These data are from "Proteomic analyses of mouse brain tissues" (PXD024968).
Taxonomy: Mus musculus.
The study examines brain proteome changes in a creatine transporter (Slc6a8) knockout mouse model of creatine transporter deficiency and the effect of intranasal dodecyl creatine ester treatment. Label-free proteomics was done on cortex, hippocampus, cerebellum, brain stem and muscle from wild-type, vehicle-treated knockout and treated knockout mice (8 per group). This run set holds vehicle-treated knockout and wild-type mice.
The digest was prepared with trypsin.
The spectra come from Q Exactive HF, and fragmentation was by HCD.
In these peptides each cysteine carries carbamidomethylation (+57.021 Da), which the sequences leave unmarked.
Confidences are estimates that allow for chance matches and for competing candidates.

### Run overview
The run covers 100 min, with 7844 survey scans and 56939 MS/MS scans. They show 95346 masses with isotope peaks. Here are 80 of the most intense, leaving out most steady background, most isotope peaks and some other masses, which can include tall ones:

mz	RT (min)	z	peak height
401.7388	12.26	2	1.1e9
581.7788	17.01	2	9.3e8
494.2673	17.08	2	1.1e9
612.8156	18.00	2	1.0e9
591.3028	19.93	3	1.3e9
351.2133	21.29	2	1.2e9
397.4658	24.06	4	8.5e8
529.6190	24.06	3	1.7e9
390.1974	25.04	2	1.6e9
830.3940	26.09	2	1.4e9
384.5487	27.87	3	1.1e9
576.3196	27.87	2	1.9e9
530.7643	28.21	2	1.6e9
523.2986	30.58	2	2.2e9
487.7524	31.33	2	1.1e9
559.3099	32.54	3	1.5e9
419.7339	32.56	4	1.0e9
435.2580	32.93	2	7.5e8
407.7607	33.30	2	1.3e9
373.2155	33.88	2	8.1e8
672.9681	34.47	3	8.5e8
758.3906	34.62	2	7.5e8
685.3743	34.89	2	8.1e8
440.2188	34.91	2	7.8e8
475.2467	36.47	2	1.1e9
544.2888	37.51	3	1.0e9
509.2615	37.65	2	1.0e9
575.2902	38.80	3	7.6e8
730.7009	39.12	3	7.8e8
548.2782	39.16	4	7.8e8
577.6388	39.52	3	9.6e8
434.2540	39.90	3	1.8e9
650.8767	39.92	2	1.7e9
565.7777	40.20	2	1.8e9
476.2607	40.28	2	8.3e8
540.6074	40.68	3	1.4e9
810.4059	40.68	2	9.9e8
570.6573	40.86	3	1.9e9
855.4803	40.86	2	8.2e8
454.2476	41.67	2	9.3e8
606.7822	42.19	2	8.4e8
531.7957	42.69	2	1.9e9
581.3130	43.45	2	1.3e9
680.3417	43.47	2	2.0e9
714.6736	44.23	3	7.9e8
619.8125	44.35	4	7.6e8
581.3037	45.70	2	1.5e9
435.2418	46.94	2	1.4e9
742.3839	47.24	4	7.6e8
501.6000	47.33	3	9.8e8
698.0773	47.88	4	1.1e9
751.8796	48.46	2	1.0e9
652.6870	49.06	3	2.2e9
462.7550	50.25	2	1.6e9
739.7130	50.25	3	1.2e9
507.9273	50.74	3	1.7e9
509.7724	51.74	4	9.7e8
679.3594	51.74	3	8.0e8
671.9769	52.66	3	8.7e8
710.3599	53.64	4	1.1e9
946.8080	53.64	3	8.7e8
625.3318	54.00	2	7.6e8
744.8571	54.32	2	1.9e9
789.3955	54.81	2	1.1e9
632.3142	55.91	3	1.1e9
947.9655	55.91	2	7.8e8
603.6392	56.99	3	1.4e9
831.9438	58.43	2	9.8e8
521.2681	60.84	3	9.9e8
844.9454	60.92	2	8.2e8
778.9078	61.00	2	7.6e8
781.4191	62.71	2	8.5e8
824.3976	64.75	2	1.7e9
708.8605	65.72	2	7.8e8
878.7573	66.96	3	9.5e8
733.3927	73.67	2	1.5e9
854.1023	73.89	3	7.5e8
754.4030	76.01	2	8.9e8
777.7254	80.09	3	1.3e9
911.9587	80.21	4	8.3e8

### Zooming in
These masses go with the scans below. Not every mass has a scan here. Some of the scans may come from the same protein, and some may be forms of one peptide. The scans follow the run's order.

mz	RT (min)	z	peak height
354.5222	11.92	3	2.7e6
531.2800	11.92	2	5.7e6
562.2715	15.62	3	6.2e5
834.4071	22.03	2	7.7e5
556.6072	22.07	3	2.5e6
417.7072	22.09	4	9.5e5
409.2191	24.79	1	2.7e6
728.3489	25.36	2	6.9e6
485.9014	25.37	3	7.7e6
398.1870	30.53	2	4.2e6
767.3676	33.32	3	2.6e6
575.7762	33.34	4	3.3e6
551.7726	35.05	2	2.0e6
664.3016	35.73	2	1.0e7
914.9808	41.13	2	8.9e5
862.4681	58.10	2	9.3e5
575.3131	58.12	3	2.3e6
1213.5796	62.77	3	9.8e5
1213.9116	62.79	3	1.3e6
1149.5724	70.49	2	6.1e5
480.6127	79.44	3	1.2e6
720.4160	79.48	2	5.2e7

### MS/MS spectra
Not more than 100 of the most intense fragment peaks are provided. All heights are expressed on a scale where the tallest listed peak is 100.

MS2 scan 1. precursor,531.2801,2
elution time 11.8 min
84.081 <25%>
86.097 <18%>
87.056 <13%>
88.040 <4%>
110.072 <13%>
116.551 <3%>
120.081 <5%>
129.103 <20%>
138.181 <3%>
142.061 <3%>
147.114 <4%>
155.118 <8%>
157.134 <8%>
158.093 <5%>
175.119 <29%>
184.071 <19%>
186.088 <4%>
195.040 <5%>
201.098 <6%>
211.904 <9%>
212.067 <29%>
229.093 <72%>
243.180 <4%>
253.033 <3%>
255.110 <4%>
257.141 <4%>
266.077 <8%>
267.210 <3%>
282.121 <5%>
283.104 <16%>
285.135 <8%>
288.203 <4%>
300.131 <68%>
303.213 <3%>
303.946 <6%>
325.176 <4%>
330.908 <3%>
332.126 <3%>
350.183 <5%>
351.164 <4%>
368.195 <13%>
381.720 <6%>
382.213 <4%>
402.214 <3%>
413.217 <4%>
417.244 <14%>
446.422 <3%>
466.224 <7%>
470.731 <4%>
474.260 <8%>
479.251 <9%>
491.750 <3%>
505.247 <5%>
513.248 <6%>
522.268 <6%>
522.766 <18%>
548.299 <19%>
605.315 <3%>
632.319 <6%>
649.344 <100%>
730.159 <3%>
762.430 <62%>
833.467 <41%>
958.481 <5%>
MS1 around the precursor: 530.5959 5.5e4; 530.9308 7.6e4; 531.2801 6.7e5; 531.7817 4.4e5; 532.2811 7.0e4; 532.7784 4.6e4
Assignment: NNAITMNKR
Chance of being right: 99%
Could also be: nothing close
Matched peaks: 175.119 [y1], 303.213 [y2], 548.299 [y4], 649.344 [y5], 325.176 [y5 2+], 762.430 [y6], 381.720 [y6 2+], 833.467 [y7], 474.260 [y8 2+], 229.093 [b2], 300.131 [b3], 413.217 [b4], 158.093 [y1-NH3], 632.319 [y5-NH3], 212.067 [b2-NH3], 282.121 [b3-H2O], 283.104 [b3-NH3], 87.056 [a1], 201.098 [a2], 522.766 [precursor-NH3 2+], 186.088 [internal-NA], 84.081 [immonium K-NH3], 86.097 [immonium L/I]

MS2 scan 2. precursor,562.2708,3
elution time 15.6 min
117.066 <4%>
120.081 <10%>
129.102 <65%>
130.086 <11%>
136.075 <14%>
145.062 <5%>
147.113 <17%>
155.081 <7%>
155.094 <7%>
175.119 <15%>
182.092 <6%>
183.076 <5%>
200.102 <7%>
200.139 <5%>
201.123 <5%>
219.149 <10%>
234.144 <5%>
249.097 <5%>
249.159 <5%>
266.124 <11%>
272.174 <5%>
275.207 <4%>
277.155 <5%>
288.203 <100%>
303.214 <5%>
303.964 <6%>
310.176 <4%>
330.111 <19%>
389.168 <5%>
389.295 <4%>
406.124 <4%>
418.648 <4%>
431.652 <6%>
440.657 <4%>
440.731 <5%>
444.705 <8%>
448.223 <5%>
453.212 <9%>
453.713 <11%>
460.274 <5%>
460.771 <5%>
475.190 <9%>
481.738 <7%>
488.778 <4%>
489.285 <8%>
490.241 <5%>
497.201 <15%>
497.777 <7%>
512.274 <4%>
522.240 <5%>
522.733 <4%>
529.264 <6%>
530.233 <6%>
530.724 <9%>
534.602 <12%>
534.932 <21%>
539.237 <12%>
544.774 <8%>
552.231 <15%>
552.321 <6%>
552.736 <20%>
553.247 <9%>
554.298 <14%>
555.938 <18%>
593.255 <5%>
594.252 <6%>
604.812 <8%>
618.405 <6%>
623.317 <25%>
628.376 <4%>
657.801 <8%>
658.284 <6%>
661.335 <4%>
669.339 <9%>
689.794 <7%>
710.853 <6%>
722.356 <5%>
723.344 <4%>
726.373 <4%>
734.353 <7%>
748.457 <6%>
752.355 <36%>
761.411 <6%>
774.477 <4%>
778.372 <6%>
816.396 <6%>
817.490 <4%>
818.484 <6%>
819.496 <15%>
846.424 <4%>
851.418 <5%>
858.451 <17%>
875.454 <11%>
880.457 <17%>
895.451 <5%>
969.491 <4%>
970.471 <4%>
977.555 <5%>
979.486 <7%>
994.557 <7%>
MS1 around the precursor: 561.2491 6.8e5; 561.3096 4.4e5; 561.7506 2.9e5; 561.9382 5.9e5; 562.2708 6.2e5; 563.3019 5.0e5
Assignment: QAM(+15.99)EEAKKEGYDLR at M+1
Chance of being right: 99%
Could also be: nothing close
Matched peaks: 175.119 [y1], 288.203 [y2], 623.317 [y5], 752.355 [y6], 880.457 [y7], 440.731 [y7 2+], 604.812 [y10 2+], 669.339 [y11 2+], 778.372 [y13 2+], 200.102 [b2], 734.353 [y6-H2O], 182.092 [b2-H2O], 183.076 [b2-NH3], 330.111 [b3-NH3], 522.240 [b9-H2O 2+], 522.733 [b9-NH3 2+], 689.794 [b12-H2O 2+], 555.938 [precursor-H2O 3+], 136.075 [immonium Y]

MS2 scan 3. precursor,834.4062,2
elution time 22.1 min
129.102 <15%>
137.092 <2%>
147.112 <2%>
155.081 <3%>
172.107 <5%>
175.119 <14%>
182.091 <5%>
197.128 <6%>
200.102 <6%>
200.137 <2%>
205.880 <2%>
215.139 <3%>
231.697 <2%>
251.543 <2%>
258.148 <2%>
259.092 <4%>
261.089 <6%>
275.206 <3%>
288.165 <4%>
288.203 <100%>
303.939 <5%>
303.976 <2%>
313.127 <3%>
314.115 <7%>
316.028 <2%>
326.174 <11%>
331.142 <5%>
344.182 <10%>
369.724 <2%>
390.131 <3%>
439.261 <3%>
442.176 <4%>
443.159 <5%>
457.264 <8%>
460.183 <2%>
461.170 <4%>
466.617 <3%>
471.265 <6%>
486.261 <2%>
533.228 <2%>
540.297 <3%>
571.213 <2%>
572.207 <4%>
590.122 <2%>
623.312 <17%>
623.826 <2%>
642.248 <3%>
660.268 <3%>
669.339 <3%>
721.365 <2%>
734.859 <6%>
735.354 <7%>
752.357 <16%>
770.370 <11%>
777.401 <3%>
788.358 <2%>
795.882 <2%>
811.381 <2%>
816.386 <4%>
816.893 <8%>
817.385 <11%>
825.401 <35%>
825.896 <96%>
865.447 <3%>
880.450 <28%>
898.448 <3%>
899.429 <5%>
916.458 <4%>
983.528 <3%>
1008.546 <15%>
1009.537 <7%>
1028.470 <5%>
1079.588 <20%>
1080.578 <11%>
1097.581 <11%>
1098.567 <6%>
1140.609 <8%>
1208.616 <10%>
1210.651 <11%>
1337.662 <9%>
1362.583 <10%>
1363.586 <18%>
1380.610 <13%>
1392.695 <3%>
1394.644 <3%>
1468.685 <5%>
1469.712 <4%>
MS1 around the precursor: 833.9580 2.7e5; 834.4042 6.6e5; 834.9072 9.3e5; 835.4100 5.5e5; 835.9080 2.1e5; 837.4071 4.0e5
Assignment: QAMEEAKKEGYDLR
Chance of being right: 99%
Could also be: nothing close
Matched peaks: 175.119 [y1], 288.203 [y2], 623.312 [y5], 752.357 [y6], 880.450 [y7], 1008.546 [y8], 1079.588 [y9], 540.297 [y9 2+], 1208.616 [y10], 1337.662 [y11], 669.339 [y11 2+], 1468.685 [y12], 734.859 [y12 2+], 770.370 [y13 2+], 200.102 [b2], 331.142 [b3], 460.183 [b4], 660.268 [b6], 788.358 [b7], 916.458 [b8], 1380.610 [b12], 182.091 [b2-H2O], 313.127 [b3-H2O], 314.115 [b3-NH3], 442.176 [b4-H2O], 443.159 [b4-NH3], 571.213 [b5-H2O], 572.207 [b5-NH3], 642.248 [b6-H2O], 898.448 [b8-H2O], 899.429 [b8-NH3], 1028.470 [b9-NH3], 1362.583 [b12-H2O], 1363.586 [b12-NH3], 172.107 [a2], 825.401 [precursor-H2O 2+], 825.896 [precursor-NH3 2+], 200.137 [internal-AK], 259.092 [internal-EE], 261.089 [internal-ME], 390.131 [internal-MEE], 461.170 [internal-AMEE]

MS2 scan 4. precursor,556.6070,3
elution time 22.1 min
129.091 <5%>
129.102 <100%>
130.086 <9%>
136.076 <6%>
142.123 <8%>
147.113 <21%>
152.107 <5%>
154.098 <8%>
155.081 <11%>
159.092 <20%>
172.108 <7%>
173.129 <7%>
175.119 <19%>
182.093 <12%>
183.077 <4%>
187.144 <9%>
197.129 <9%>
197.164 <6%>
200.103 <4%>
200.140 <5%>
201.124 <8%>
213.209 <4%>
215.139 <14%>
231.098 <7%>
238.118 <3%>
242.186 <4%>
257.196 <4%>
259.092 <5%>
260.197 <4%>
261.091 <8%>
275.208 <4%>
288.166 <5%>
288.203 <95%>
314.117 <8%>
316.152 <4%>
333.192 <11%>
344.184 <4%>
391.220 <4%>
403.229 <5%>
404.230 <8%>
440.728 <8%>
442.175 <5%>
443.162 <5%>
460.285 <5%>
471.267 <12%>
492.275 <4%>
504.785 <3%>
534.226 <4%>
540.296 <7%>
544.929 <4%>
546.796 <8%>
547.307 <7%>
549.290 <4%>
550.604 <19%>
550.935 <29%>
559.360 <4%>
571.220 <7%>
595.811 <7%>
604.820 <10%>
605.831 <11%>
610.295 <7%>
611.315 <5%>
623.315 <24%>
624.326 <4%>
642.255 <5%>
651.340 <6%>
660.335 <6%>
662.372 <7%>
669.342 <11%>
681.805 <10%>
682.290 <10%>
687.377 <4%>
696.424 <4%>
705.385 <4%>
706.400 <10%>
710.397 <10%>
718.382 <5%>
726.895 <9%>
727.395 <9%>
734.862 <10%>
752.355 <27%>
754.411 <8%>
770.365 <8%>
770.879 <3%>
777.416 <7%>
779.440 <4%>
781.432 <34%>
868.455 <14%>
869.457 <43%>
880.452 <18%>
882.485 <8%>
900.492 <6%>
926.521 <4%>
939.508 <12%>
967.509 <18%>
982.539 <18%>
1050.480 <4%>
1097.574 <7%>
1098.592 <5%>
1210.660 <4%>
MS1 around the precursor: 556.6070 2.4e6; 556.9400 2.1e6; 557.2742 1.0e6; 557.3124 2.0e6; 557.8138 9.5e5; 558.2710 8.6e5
Same neutral mass as scan 3, at another charge and at about the same time. Shared peaks include that scan's y1, y2, y5, y6, y7, y9 2+, y11 2+ and y12 2+.
Assignment: QAMEEAKKEGYDLR
Chance of being right: 99%
Could also be: nothing close
Matched peaks: 175.119 [y1], 288.203 [y2], 403.229 [y3], 623.315 [y5], 752.355 [y6], 880.452 [y7], 440.728 [y7 2+], 540.296 [y9 2+], 604.820 [y10 2+], 669.342 [y11 2+], 734.862 [y12 2+], 200.103 [b2], 595.811 [y10-H2O 2+], 660.335 [y11-H2O 2+], 182.093 [b2-H2O], 183.077 [b2-NH3], 314.117 [b3-NH3], 442.175 [b4-H2O], 443.162 [b4-NH3], 571.220 [b5-H2O], 642.255 [b6-H2O], 681.805 [b12-H2O 2+], 682.290 [b12-NH3 2+], 172.108 [a2], 550.604 [precursor-H2O 3+], 550.935 [precursor-NH3 3+], 136.076 [immonium Y]
Apparently also in the isolation window: GRPQATVAWK (2+), giving 147.113 [y1], 333.192 [y2], 404.230 [y3], 710.397 [b7], 781.432 [b8], 900.492 [y8], 967.509 [b9]

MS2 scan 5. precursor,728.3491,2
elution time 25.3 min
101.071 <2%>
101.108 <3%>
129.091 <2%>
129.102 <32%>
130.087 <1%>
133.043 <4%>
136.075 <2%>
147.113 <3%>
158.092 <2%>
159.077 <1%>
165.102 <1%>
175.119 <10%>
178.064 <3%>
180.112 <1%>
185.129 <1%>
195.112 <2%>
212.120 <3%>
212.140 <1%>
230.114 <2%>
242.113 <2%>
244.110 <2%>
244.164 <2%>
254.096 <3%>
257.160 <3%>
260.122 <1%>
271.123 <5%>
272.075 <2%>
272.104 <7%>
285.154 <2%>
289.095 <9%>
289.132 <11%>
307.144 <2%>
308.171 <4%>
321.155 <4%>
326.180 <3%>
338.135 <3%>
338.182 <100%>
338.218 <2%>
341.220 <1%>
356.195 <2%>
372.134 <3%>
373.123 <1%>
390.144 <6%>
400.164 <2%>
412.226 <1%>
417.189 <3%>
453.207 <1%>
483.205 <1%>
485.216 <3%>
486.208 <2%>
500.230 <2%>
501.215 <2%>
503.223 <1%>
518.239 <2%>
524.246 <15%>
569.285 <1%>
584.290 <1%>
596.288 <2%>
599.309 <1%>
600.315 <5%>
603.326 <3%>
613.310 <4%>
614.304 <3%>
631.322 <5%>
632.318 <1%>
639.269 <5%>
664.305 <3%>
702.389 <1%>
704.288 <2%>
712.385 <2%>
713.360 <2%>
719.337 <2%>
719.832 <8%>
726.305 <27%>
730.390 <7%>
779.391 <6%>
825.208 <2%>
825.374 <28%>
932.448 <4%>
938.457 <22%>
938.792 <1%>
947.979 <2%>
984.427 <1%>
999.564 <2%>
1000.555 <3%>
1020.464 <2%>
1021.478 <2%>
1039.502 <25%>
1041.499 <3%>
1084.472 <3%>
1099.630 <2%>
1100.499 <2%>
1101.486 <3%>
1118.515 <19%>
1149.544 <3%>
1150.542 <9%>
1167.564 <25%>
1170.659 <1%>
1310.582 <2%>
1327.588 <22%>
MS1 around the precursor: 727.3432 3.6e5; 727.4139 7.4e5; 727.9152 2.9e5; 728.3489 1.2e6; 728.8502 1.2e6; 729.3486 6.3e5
Assignment: KCQTLVSDADYR
Chance of being right: 99%
Could also be: nothing close
Matched peaks: 175.119 [y1], 338.182 [y2], 453.207 [y3], 524.246 [y4], 639.269 [y5], 726.305 [y6], 825.374 [y7], 938.457 [y8], 1039.502 [y9], 1167.564 [y10], 584.290 [y10 2+], 1327.588 [y11], 664.305 [y11 2+], 289.132 [b2], 417.189 [b3], 518.239 [b4], 631.322 [b5], 730.390 [b6], 932.448 [b8], 1118.515 [b10], 158.092 [y1-NH3], 321.155 [y2-NH3], 1149.544 [y10-H2O], 1150.542 [y10-NH3], 271.123 [b2-H2O], 272.104 [b2-NH3], 400.164 [b3-NH3], 500.230 [b4-H2O], 501.215 [b4-NH3], 613.310 [b5-H2O], 712.385 [b6-H2O], 713.360 [b6-NH3], 1100.499 [b10-H2O], 1101.486 [b10-NH3], 101.108 [a1], 603.326 [a5], 719.337 [precursor-H2O 2+], 719.832 [precursor-NH3 2+], 230.114 [internal-QT], 289.095 [internal-CQ], 372.134 [internal-CQT-H2O], 390.144 [internal-CQT], 101.071 [immonium Q], 133.043 [immonium C(cam)], 136.075 [immonium Y]

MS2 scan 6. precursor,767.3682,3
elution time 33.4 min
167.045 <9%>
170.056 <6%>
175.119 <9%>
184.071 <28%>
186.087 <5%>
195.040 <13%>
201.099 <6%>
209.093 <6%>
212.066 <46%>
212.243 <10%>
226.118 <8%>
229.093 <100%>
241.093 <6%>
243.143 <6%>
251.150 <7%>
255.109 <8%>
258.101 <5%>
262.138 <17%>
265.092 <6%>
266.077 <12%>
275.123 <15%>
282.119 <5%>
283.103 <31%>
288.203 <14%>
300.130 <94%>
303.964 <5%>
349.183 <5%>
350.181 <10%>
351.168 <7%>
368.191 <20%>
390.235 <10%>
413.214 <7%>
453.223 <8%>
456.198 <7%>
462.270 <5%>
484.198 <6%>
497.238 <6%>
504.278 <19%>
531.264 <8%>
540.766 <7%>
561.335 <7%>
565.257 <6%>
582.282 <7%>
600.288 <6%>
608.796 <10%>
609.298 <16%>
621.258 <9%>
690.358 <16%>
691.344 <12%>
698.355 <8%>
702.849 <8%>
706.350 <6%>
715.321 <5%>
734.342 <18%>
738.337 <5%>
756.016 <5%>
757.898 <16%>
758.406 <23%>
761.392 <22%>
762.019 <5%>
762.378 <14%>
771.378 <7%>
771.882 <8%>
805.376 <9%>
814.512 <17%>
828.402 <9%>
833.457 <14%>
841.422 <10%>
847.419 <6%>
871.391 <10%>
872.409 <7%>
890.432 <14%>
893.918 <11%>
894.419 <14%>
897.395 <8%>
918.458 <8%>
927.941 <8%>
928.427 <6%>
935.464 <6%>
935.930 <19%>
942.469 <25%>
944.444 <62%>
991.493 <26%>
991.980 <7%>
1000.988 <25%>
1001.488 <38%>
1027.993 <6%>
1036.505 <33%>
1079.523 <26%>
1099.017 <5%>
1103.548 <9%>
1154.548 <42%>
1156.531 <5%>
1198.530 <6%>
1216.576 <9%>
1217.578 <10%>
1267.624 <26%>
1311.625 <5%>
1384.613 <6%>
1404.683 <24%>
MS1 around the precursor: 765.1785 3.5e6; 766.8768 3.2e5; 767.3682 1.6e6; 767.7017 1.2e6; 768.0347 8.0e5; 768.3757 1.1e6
Assignment: NNAITMNHHLYTEAWNKDK
Chance of being right: 99%
Could also be: nothing close
Matched peaks: 262.138 [y2], 390.235 [y3], 504.278 [y4], 690.358 [y5], 761.392 [y6], 890.432 [y7], 991.493 [y8], 1154.548 [y9], 1267.624 [y10], 1404.683 [y11], 702.849 [y11 2+], 771.378 [y12 2+], 828.402 [y13 2+], 893.918 [y14 2+], 944.444 [y15 2+], 1000.988 [y16 2+], 1036.505 [y17 2+], 691.344 [y17 3+], 229.093 [b2], 300.130 [b3], 413.214 [b4], 762.378 [y12-H2O 2+], 935.930 [y15-NH3 2+], 991.980 [y16-H2O 2+], 1027.993 [y17-NH3 2+], 212.066 [b2-NH3], 282.119 [b3-H2O], 283.103 [b3-NH3], 497.238 [b5-NH3], 565.257 [b10-NH3 2+], 201.099 [a2], 186.087 [internal-NA], 243.143 [internal-NK], 251.150 [internal-HL], 275.123 [internal-HH], 484.198 [internal-TMNH], 771.882 [y12 2+ isotope], 894.419 [y14 2+ isotope], 1001.488 [y16 2+ isotope]

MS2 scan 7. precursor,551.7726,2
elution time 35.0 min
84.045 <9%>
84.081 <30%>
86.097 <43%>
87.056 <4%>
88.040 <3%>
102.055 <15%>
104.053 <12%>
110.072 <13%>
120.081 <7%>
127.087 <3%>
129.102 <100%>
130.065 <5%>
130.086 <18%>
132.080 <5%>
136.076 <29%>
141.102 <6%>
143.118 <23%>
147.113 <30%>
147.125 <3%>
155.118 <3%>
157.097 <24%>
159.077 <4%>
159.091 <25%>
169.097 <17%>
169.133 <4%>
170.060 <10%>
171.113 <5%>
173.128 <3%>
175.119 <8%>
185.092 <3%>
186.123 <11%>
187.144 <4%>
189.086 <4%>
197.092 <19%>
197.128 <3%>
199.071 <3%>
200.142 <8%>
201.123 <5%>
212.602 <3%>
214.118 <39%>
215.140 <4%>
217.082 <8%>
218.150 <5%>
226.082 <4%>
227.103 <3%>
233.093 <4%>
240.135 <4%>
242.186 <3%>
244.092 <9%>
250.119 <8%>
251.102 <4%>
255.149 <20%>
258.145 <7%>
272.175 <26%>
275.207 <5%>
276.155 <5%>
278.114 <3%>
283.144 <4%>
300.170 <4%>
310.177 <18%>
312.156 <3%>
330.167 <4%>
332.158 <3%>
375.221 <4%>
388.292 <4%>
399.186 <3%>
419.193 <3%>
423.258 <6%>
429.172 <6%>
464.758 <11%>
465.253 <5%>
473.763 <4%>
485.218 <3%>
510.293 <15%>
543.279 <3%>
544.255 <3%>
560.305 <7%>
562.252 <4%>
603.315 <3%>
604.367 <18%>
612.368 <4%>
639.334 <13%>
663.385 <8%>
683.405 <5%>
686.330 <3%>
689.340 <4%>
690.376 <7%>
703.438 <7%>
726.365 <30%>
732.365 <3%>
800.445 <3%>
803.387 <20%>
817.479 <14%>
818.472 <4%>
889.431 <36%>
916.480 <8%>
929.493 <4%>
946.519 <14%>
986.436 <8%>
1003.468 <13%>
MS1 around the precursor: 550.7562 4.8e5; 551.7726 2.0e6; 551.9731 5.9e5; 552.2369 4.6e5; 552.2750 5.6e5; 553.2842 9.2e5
Assignment: VNYSESLYK
Chance of being right: 99%
Could also be: nothing close
Matched peaks: 147.113 [y1], 310.177 [y2], 423.258 [y3], 510.293 [y4], 639.334 [y5], 726.365 [y6], 889.431 [y7], 1003.468 [y8], 214.118 [b2], 129.102 [y1-H2O], 130.086 [y1-NH3], 986.436 [y8-NH3], 197.092 [b2-NH3], 186.123 [a2], 312.156 [internal-ESL-H2O], 330.167 [internal-ESL], 84.045 [immonium E-H2O], 84.081 [immonium K-NH3], 86.097 [immonium L/I], 87.056 [immonium N], 102.055 [immonium E], 136.076 [immonium Y]

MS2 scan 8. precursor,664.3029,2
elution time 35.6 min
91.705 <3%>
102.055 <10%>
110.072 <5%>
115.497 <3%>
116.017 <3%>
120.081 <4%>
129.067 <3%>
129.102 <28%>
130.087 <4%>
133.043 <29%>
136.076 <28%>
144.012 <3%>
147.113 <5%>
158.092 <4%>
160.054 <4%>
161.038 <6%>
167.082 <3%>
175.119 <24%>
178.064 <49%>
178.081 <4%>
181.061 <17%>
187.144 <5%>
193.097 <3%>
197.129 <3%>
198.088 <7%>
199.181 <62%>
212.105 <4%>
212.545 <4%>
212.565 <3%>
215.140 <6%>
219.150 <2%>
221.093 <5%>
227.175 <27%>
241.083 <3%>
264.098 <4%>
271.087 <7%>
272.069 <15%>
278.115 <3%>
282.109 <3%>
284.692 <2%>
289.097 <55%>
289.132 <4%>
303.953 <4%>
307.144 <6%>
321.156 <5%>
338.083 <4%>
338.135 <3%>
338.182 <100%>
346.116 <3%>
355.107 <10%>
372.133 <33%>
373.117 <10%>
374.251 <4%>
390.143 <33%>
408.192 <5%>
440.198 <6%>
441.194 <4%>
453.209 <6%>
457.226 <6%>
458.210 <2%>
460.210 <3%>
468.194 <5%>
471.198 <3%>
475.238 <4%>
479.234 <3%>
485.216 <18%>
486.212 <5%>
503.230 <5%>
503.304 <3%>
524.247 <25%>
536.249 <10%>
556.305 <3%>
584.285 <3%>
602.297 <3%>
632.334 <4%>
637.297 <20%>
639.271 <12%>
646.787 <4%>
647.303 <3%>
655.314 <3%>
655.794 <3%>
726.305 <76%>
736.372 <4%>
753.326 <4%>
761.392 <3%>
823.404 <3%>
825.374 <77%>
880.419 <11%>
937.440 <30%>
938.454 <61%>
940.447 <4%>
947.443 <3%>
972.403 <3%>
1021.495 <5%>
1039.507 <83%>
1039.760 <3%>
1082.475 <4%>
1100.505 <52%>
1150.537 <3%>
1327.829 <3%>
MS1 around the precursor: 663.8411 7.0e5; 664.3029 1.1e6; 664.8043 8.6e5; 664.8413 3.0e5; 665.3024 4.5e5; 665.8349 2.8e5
Against scan 5, this peptide measures about 128.09 Da lighter. The peaks in common include scan 5's y3, y4, y5, y6, y7, y8, y9 and y10 2+. Moved by the same mass: that scan's b3 to 289.097 (b2 here), b4 to 390.143 (b3 here), b5 to 503.230 (b4 here), b6 to 602.297 (b5 here).
Assignment: CQTLVSDADYR
Chance of being right: 99%
Could also be: nothing close
Matched peaks: 175.119 [y1], 338.182 [y2], 453.209 [y3], 524.247 [y4], 639.271 [y5], 726.305 [y6], 825.374 [y7], 938.454 [y8], 1039.507 [y9], 584.285 [y10 2+], 289.097 [b2], 390.143 [b3], 503.230 [b4], 602.297 [b5], 158.092 [y1-NH3], 321.156 [y2-NH3], 1021.495 [y9-H2O], 1150.537 [y10-NH3], 271.087 [b2-H2O], 272.069 [b2-NH3], 372.133 [b3-H2O], 373.117 [b3-NH3], 485.216 [b4-H2O], 972.403 [b9-H2O], 133.043 [a1], 655.794 [precursor-NH3 2+], 187.144 [internal-TL-CO], 197.129 [internal-TL-H2O], 215.140 [internal-TL], 136.076 [immonium Y]
Apparently also in the isolation window: IIYGGSVTGATCK (2+), giving 147.113 [y1], 227.175 [b2], 307.144 [y2], 408.192 [y3], 536.249 [y5], 637.297 [y6], 823.404 [y8], 880.419 [y9], 937.440 [y10], 1100.505 [y11]

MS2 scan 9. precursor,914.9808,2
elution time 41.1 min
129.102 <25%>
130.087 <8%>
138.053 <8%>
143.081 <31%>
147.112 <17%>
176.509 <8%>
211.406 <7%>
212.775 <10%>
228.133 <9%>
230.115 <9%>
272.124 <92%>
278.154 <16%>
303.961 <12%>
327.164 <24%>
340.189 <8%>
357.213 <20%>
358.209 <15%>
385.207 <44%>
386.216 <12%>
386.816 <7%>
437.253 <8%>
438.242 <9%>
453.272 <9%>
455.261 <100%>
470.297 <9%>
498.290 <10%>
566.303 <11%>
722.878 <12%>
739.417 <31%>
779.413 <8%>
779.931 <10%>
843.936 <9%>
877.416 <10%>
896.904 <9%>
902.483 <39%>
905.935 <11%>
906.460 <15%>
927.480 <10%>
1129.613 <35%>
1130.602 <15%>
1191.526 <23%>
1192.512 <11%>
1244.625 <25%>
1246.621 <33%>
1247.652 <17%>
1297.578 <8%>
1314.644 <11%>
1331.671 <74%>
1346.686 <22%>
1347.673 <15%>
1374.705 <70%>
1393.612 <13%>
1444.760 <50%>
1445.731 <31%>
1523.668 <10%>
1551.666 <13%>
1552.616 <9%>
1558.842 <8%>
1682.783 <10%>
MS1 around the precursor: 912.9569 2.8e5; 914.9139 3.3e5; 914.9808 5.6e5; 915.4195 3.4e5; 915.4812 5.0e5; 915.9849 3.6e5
Assignment: AAEILSDNIYRQPPNK
Chance of being right: 99%
Could also be: nothing close
Matched peaks: 147.112 [y1], 358.209 [y3], 455.261 [y4], 739.417 [y6], 902.483 [y7], 1129.613 [y9], 1244.625 [y10], 1331.671 [y11], 1444.760 [y12], 722.878 [y12 2+], 779.413 [y13 2+], 843.936 [y14 2+], 143.081 [b2], 272.124 [b3], 385.207 [b4], 498.290 [b5], 927.480 [b9], 1246.621 [b11], 1374.705 [b12], 129.102 [y1-H2O], 130.087 [y1-NH3], 437.253 [y4-H2O], 438.242 [y4-NH3], 566.303 [y5-NH3], 1314.644 [y11-NH3], 357.213 [a4], 470.297 [a5], 906.460 [precursor-NH3 2+], 228.133 [internal-NI]

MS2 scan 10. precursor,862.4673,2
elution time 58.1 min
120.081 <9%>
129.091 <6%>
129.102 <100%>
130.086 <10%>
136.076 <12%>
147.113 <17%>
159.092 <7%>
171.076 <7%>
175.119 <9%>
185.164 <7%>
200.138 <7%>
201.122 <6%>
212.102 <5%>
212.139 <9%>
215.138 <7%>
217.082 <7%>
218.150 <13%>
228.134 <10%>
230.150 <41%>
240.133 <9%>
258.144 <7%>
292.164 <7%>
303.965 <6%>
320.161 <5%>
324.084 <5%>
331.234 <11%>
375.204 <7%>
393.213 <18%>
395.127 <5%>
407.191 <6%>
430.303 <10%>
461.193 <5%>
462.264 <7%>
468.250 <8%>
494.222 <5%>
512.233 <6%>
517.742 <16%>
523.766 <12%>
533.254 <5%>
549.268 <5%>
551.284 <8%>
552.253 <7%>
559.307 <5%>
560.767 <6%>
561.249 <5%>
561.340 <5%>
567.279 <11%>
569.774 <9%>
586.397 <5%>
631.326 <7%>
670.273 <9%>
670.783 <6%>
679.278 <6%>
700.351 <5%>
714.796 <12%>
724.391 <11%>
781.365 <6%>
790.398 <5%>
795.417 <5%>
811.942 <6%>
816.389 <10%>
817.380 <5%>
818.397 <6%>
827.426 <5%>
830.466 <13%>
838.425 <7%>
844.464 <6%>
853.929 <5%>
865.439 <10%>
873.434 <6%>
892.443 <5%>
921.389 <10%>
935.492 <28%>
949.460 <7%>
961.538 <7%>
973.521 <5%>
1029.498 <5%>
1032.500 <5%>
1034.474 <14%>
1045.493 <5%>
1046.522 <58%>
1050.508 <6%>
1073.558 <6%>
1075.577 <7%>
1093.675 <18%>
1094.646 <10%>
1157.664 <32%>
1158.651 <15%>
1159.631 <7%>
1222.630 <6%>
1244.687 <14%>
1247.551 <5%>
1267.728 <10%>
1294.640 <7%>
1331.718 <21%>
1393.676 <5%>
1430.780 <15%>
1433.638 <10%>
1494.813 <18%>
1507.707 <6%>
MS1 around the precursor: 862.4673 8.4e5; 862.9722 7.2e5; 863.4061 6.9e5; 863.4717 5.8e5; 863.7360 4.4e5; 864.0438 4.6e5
Assignment: TKYSSPVDM(+15.99)LGVVLAK
Chance of being right: 99%
Could also be: nothing close
Matched peaks: 147.113 [y1], 218.150 [y2], 331.234 [y3], 430.303 [y4], 586.397 [y6], 961.538 [y9], 1157.664 [y11], 1244.687 [y12], 1331.718 [y13], 1494.813 [y14], 811.942 [y15 2+], 230.150 [b2], 393.213 [b3], 567.279 [b5], 569.774 [b10 2+], 1294.640 [b12], 1393.676 [b13], 129.102 [y1-H2O], 130.086 [y1-NH3], 200.138 [y2-H2O], 201.122 [y2-NH3], 1267.728 [y13-CH4SO], 1430.780 [y14-CH4SO], 212.139 [b2-H2O], 375.204 [b3-H2O], 549.268 [b5-H2O], 560.767 [b10-H2O 2+], 830.466 [precursor-CH4SO 2+], 136.076 [immonium Y]

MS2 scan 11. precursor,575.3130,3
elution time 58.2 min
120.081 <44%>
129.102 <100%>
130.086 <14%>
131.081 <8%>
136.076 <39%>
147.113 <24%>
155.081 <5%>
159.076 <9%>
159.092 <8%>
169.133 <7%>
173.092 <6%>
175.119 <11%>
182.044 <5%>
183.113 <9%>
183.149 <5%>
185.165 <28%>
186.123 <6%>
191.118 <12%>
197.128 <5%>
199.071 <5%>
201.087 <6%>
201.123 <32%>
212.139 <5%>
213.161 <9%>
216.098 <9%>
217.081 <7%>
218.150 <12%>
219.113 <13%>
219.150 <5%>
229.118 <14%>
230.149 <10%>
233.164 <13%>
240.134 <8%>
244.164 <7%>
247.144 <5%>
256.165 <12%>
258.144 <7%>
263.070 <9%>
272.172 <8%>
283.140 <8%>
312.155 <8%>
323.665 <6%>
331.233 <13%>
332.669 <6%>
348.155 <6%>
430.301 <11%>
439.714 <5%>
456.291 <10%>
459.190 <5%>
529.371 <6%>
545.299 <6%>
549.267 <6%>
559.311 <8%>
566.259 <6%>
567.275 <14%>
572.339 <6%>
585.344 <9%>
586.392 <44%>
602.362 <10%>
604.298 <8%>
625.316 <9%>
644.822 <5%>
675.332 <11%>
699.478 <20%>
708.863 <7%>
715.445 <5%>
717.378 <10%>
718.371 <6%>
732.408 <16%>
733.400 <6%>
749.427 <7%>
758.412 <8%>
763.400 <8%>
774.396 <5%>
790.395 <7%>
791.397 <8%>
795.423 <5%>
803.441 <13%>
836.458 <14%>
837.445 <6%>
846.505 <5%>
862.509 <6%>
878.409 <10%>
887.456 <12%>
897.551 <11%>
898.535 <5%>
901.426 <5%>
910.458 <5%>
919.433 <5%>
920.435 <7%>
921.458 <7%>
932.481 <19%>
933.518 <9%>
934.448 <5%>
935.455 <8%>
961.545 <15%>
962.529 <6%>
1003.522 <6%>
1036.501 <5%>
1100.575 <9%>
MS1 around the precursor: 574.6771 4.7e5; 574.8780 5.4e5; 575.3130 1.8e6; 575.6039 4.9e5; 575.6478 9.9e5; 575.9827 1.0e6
Same neutral mass as scan 10, at another charge and at about the same time. The peaks in common include that scan's b2, b5, y1, y2, y3, y4, y6 and y9.
Assignment: TKYSSPVDM(+15.99)LGVVLAK
Chance of being right: 99%
Could also be: nothing close
Matched peaks: 147.113 [y1], 218.150 [y2], 331.233 [y3], 430.301 [y4], 529.371 [y5], 586.392 [y6], 699.478 [y7], 846.505 [y8], 961.545 [y9], 230.149 [b2], 567.275 [b5], 332.669 [b6 2+], 763.400 [b7], 439.714 [b8 2+], 129.102 [y1-H2O], 130.086 [y1-NH3], 201.123 [y2-NH3], 803.441 [y15-NH3 2+], 212.139 [b2-H2O], 549.267 [b5-H2O], 323.665 [b6-H2O 2+], 256.165 [internal-GVV], 312.155 [internal-PVD], 459.190 [internal-PVDM(+15.99)], 136.076 [immonium Y]

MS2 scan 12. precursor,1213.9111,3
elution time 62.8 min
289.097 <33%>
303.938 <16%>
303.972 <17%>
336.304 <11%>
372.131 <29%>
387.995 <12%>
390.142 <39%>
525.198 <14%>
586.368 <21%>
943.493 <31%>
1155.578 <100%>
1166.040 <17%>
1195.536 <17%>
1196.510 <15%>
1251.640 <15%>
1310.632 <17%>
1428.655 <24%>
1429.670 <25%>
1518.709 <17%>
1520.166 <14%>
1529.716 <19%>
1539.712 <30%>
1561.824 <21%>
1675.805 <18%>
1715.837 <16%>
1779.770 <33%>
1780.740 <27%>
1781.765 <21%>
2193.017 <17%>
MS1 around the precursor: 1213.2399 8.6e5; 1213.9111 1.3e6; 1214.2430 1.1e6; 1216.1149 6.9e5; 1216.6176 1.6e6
Assignment: CQTLVSDVDYKHPLHEWTCLPDQNDVIQAR at M+2
Chance of being right: 90%
Could also be: nothing close
Matched peaks: 586.368 [y5], 943.493 [y8], 1155.578 [y10], 1529.716 [y13], 1715.837 [y14], 1310.632 [y21 2+], 1518.709 [y25 2+], 289.097 [b2], 390.142 [b3], 1251.640 [y11-NH3], 372.131 [b3-H2O], 1428.655 [b12-H2O], 2193.017 [b18-NH3], 1429.670 [b12-H2O isotope]

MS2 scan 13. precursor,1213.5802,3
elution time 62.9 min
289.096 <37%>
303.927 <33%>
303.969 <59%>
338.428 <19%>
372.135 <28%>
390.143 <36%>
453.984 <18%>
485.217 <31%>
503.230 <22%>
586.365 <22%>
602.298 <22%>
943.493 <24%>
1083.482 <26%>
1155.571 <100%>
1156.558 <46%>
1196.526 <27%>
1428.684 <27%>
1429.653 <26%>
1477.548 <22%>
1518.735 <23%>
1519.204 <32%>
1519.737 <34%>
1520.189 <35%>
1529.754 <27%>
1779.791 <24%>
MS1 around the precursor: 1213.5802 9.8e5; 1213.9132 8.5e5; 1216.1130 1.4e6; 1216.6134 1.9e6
Assignment: CQTLVSDVDYKHPLHEWTCLPDQNDVIQAR at M+1
Chance of being right: 90%
Could also be: nothing close
Matched peaks: 586.365 [y5], 943.493 [y8], 1155.571 [y10], 1428.684 [y12], 289.096 [b2], 390.143 [b3], 503.230 [b4], 602.298 [b5], 1156.558 [y19-NH3 2+], 372.135 [b3-H2O], 485.217 [b4-H2O], 1429.653 [b12-NH3]

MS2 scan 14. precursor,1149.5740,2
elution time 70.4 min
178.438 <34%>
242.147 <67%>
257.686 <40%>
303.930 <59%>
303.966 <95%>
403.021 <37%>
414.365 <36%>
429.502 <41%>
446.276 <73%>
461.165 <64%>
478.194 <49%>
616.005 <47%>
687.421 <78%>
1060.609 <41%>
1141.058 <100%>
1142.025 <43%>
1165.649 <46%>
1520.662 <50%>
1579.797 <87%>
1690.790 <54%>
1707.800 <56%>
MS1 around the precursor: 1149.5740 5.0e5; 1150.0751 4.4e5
Assignment: QAYDLQSDNVYKADLQWLK
Chance of being right: 60%
Could also be: nothing close
Matched peaks: 446.276 [y3], 687.421 [y5], 1579.797 [y13], 478.194 [b4], 461.165 [b4-NH3], 1707.800 [b15-NH3], 1141.058 [precursor-NH3 2+]

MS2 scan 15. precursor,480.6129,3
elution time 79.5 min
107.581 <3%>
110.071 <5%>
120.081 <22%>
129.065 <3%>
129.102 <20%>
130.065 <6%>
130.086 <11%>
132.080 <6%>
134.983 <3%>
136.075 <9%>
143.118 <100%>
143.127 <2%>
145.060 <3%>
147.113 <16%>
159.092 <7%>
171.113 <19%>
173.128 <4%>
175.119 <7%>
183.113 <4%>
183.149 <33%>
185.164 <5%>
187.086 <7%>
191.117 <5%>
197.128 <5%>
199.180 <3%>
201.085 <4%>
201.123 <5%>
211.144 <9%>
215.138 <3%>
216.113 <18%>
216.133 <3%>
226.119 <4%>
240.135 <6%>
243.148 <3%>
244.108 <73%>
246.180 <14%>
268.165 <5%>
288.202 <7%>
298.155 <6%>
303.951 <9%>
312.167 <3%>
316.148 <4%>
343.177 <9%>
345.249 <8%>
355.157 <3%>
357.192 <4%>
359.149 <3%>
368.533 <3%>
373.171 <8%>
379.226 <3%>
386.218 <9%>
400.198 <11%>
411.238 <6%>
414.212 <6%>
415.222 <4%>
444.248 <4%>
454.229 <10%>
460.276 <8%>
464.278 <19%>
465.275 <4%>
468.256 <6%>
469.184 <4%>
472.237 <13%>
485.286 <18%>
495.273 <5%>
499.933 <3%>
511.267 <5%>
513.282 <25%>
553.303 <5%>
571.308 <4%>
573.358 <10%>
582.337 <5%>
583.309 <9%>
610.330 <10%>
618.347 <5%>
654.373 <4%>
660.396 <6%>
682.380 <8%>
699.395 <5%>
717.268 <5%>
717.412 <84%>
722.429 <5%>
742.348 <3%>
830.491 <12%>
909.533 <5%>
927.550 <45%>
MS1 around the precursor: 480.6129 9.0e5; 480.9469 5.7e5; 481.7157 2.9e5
Assignment: GIGWVPIGSLDVVK
Chance of being right: 99%
Could also be: nothing close
Matched peaks: 147.113 [y1], 246.180 [y2], 345.249 [y3], 173.128 [y3 2+], 460.276 [y4], 573.358 [y5], 660.396 [y6], 717.412 [y7], 830.491 [y8], 927.550 [y9], 464.278 [y9 2+], 171.113 [b2], 414.212 [b4], 513.282 [b5], 610.330 [b6], 129.102 [y1-H2O], 130.086 [y1-NH3], 699.395 [y7-H2O], 909.533 [y9-H2O], 495.273 [b5-H2O], 143.118 [a2], 386.218 [a4], 485.286 [a5], 582.337 [a6], 145.060 [internal-GS], 183.113 [internal-SL-H2O], 183.149 [internal-PI-CO], 197.128 [internal-VP], 201.123 [internal-SL], 211.144 [internal-PI], 216.113 [internal-GW-CO], 244.108 [internal-GW], 268.165 [internal-PIG], 316.148 [internal-SLD], 343.177 [internal-GWV], 357.192 [internal-IGW], 373.171 [internal-GSLD], 583.309 [internal-PIGSLD], 159.092 [immonium W]

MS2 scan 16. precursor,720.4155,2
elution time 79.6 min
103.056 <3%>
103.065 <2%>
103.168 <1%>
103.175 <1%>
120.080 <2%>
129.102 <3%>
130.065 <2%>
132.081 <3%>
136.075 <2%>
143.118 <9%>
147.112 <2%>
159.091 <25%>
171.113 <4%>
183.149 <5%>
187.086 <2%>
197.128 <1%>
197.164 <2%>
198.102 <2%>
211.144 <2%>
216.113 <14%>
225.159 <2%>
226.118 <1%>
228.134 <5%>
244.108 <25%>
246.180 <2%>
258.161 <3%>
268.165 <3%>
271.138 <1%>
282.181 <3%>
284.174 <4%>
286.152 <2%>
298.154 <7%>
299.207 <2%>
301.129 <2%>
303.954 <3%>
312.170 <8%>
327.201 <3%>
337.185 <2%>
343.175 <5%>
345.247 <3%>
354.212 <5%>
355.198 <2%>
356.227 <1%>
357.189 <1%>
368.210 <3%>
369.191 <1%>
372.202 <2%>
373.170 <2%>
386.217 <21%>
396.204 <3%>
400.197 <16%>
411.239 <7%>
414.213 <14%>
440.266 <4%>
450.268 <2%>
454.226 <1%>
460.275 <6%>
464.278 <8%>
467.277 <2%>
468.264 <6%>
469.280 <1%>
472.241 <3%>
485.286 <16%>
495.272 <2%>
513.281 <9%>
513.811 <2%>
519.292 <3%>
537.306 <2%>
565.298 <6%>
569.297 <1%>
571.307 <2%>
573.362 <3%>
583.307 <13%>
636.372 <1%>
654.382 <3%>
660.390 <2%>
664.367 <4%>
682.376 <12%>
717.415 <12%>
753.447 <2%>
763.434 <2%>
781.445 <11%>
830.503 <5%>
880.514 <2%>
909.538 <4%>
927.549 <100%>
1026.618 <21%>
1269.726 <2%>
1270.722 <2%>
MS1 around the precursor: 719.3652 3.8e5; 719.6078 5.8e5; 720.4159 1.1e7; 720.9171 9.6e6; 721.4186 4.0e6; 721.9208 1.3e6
Same neutral mass as scan 15, at another charge and at about the same time. Recurring here: that scan's y3, y4, y5, y6, y7, y8, y9 and y9 2+.
Assignment: GIGWVPIGSLDVVK
Chance of being right: 99%
Could also be: nothing close
Matched peaks: 147.112 [y1], 246.180 [y2], 345.247 [y3], 460.275 [y4], 573.362 [y5], 660.390 [y6], 717.415 [y7], 830.503 [y8], 927.549 [y9], 464.278 [y9 2+], 1026.618 [y10], 513.811 [y10 2+], 1269.726 [y12], 171.113 [b2], 228.134 [b3], 414.213 [b4], 513.281 [b5], 129.102 [y1-H2O], 909.538 [y9-H2O], 396.204 [b4-H2O], 495.272 [b5-H2O], 143.118 [a2], 386.217 [a4], 485.286 [a5], 183.149 [internal-PI-CO], 197.128 [internal-VP], 211.144 [internal-PI], 216.113 [internal-GW-CO], 244.108 [internal-GW], 258.161 [internal-WV-CO], 268.165 [internal-PIG], 286.152 [internal-WV], 343.175 [internal-GWV], 355.198 [internal-PIGS], 357.189 [internal-IGW], 373.170 [internal-GSLD], 583.307 [internal-PIGSLD], 159.091 [immonium W], 1270.722 [y12 isotope]

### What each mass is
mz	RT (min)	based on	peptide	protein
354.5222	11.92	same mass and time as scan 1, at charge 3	NNAITMNKR	Neb
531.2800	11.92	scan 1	NNAITMNKR	Neb
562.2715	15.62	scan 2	QAM(+15.99)EEAKKEGYDLR at M+1	Neb
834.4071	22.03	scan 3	QAMEEAKKEGYDLR	Neb
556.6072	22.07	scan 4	QAMEEAKKEGYDLR	Neb
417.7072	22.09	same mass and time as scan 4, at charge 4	QAMEEAKKEGYDLR	Neb
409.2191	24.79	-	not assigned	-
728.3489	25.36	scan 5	KCQTLVSDADYR	Neb
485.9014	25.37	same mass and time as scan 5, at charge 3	KCQTLVSDADYR	Neb
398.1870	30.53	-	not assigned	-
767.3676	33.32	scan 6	NNAITMNHHLYTEAWNKDK	Neb
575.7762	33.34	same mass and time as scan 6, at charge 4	NNAITMNHHLYTEAWNKDK	Neb
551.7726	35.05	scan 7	VNYSESLYK	Neb
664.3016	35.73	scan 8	CQTLVSDADYR	Neb
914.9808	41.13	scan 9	AAEILSDNIYRQPPNK	Neb
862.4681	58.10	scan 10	TKYSSPVDM(+15.99)LGVVLAK	Neb
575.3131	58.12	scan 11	TKYSSPVDM(+15.99)LGVVLAK	Neb
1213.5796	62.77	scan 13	CQTLVSDVDYKHPLHEWTCLPDQNDVIQAR at M+1	Neb
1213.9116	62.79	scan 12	CQTLVSDVDYKHPLHEWTCLPDQNDVIQAR at M+2	Neb
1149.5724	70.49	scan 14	QAYDLQSDNVYKADLQWLK (uncertain)	Neb, if the peptide is right
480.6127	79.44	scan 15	GIGWVPIGSLDVVK	Neb
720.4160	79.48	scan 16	GIGWVPIGSLDVVK	Neb

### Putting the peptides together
- Scans 1, 2, 3, 4, 5, 6, 7, 8, 9, 10, 11, 12, 13, 15 and 16: 10 peptides of Nebulin (Neb, A0A571BF58). These scans cover residues 2593-2620, 2708-2726, 2951-2959, 2989-2997, 3145-3158, 3162-3177, 3484-3497 and 3582-3611 of its 7523 residues. Scan 14 may belong here too.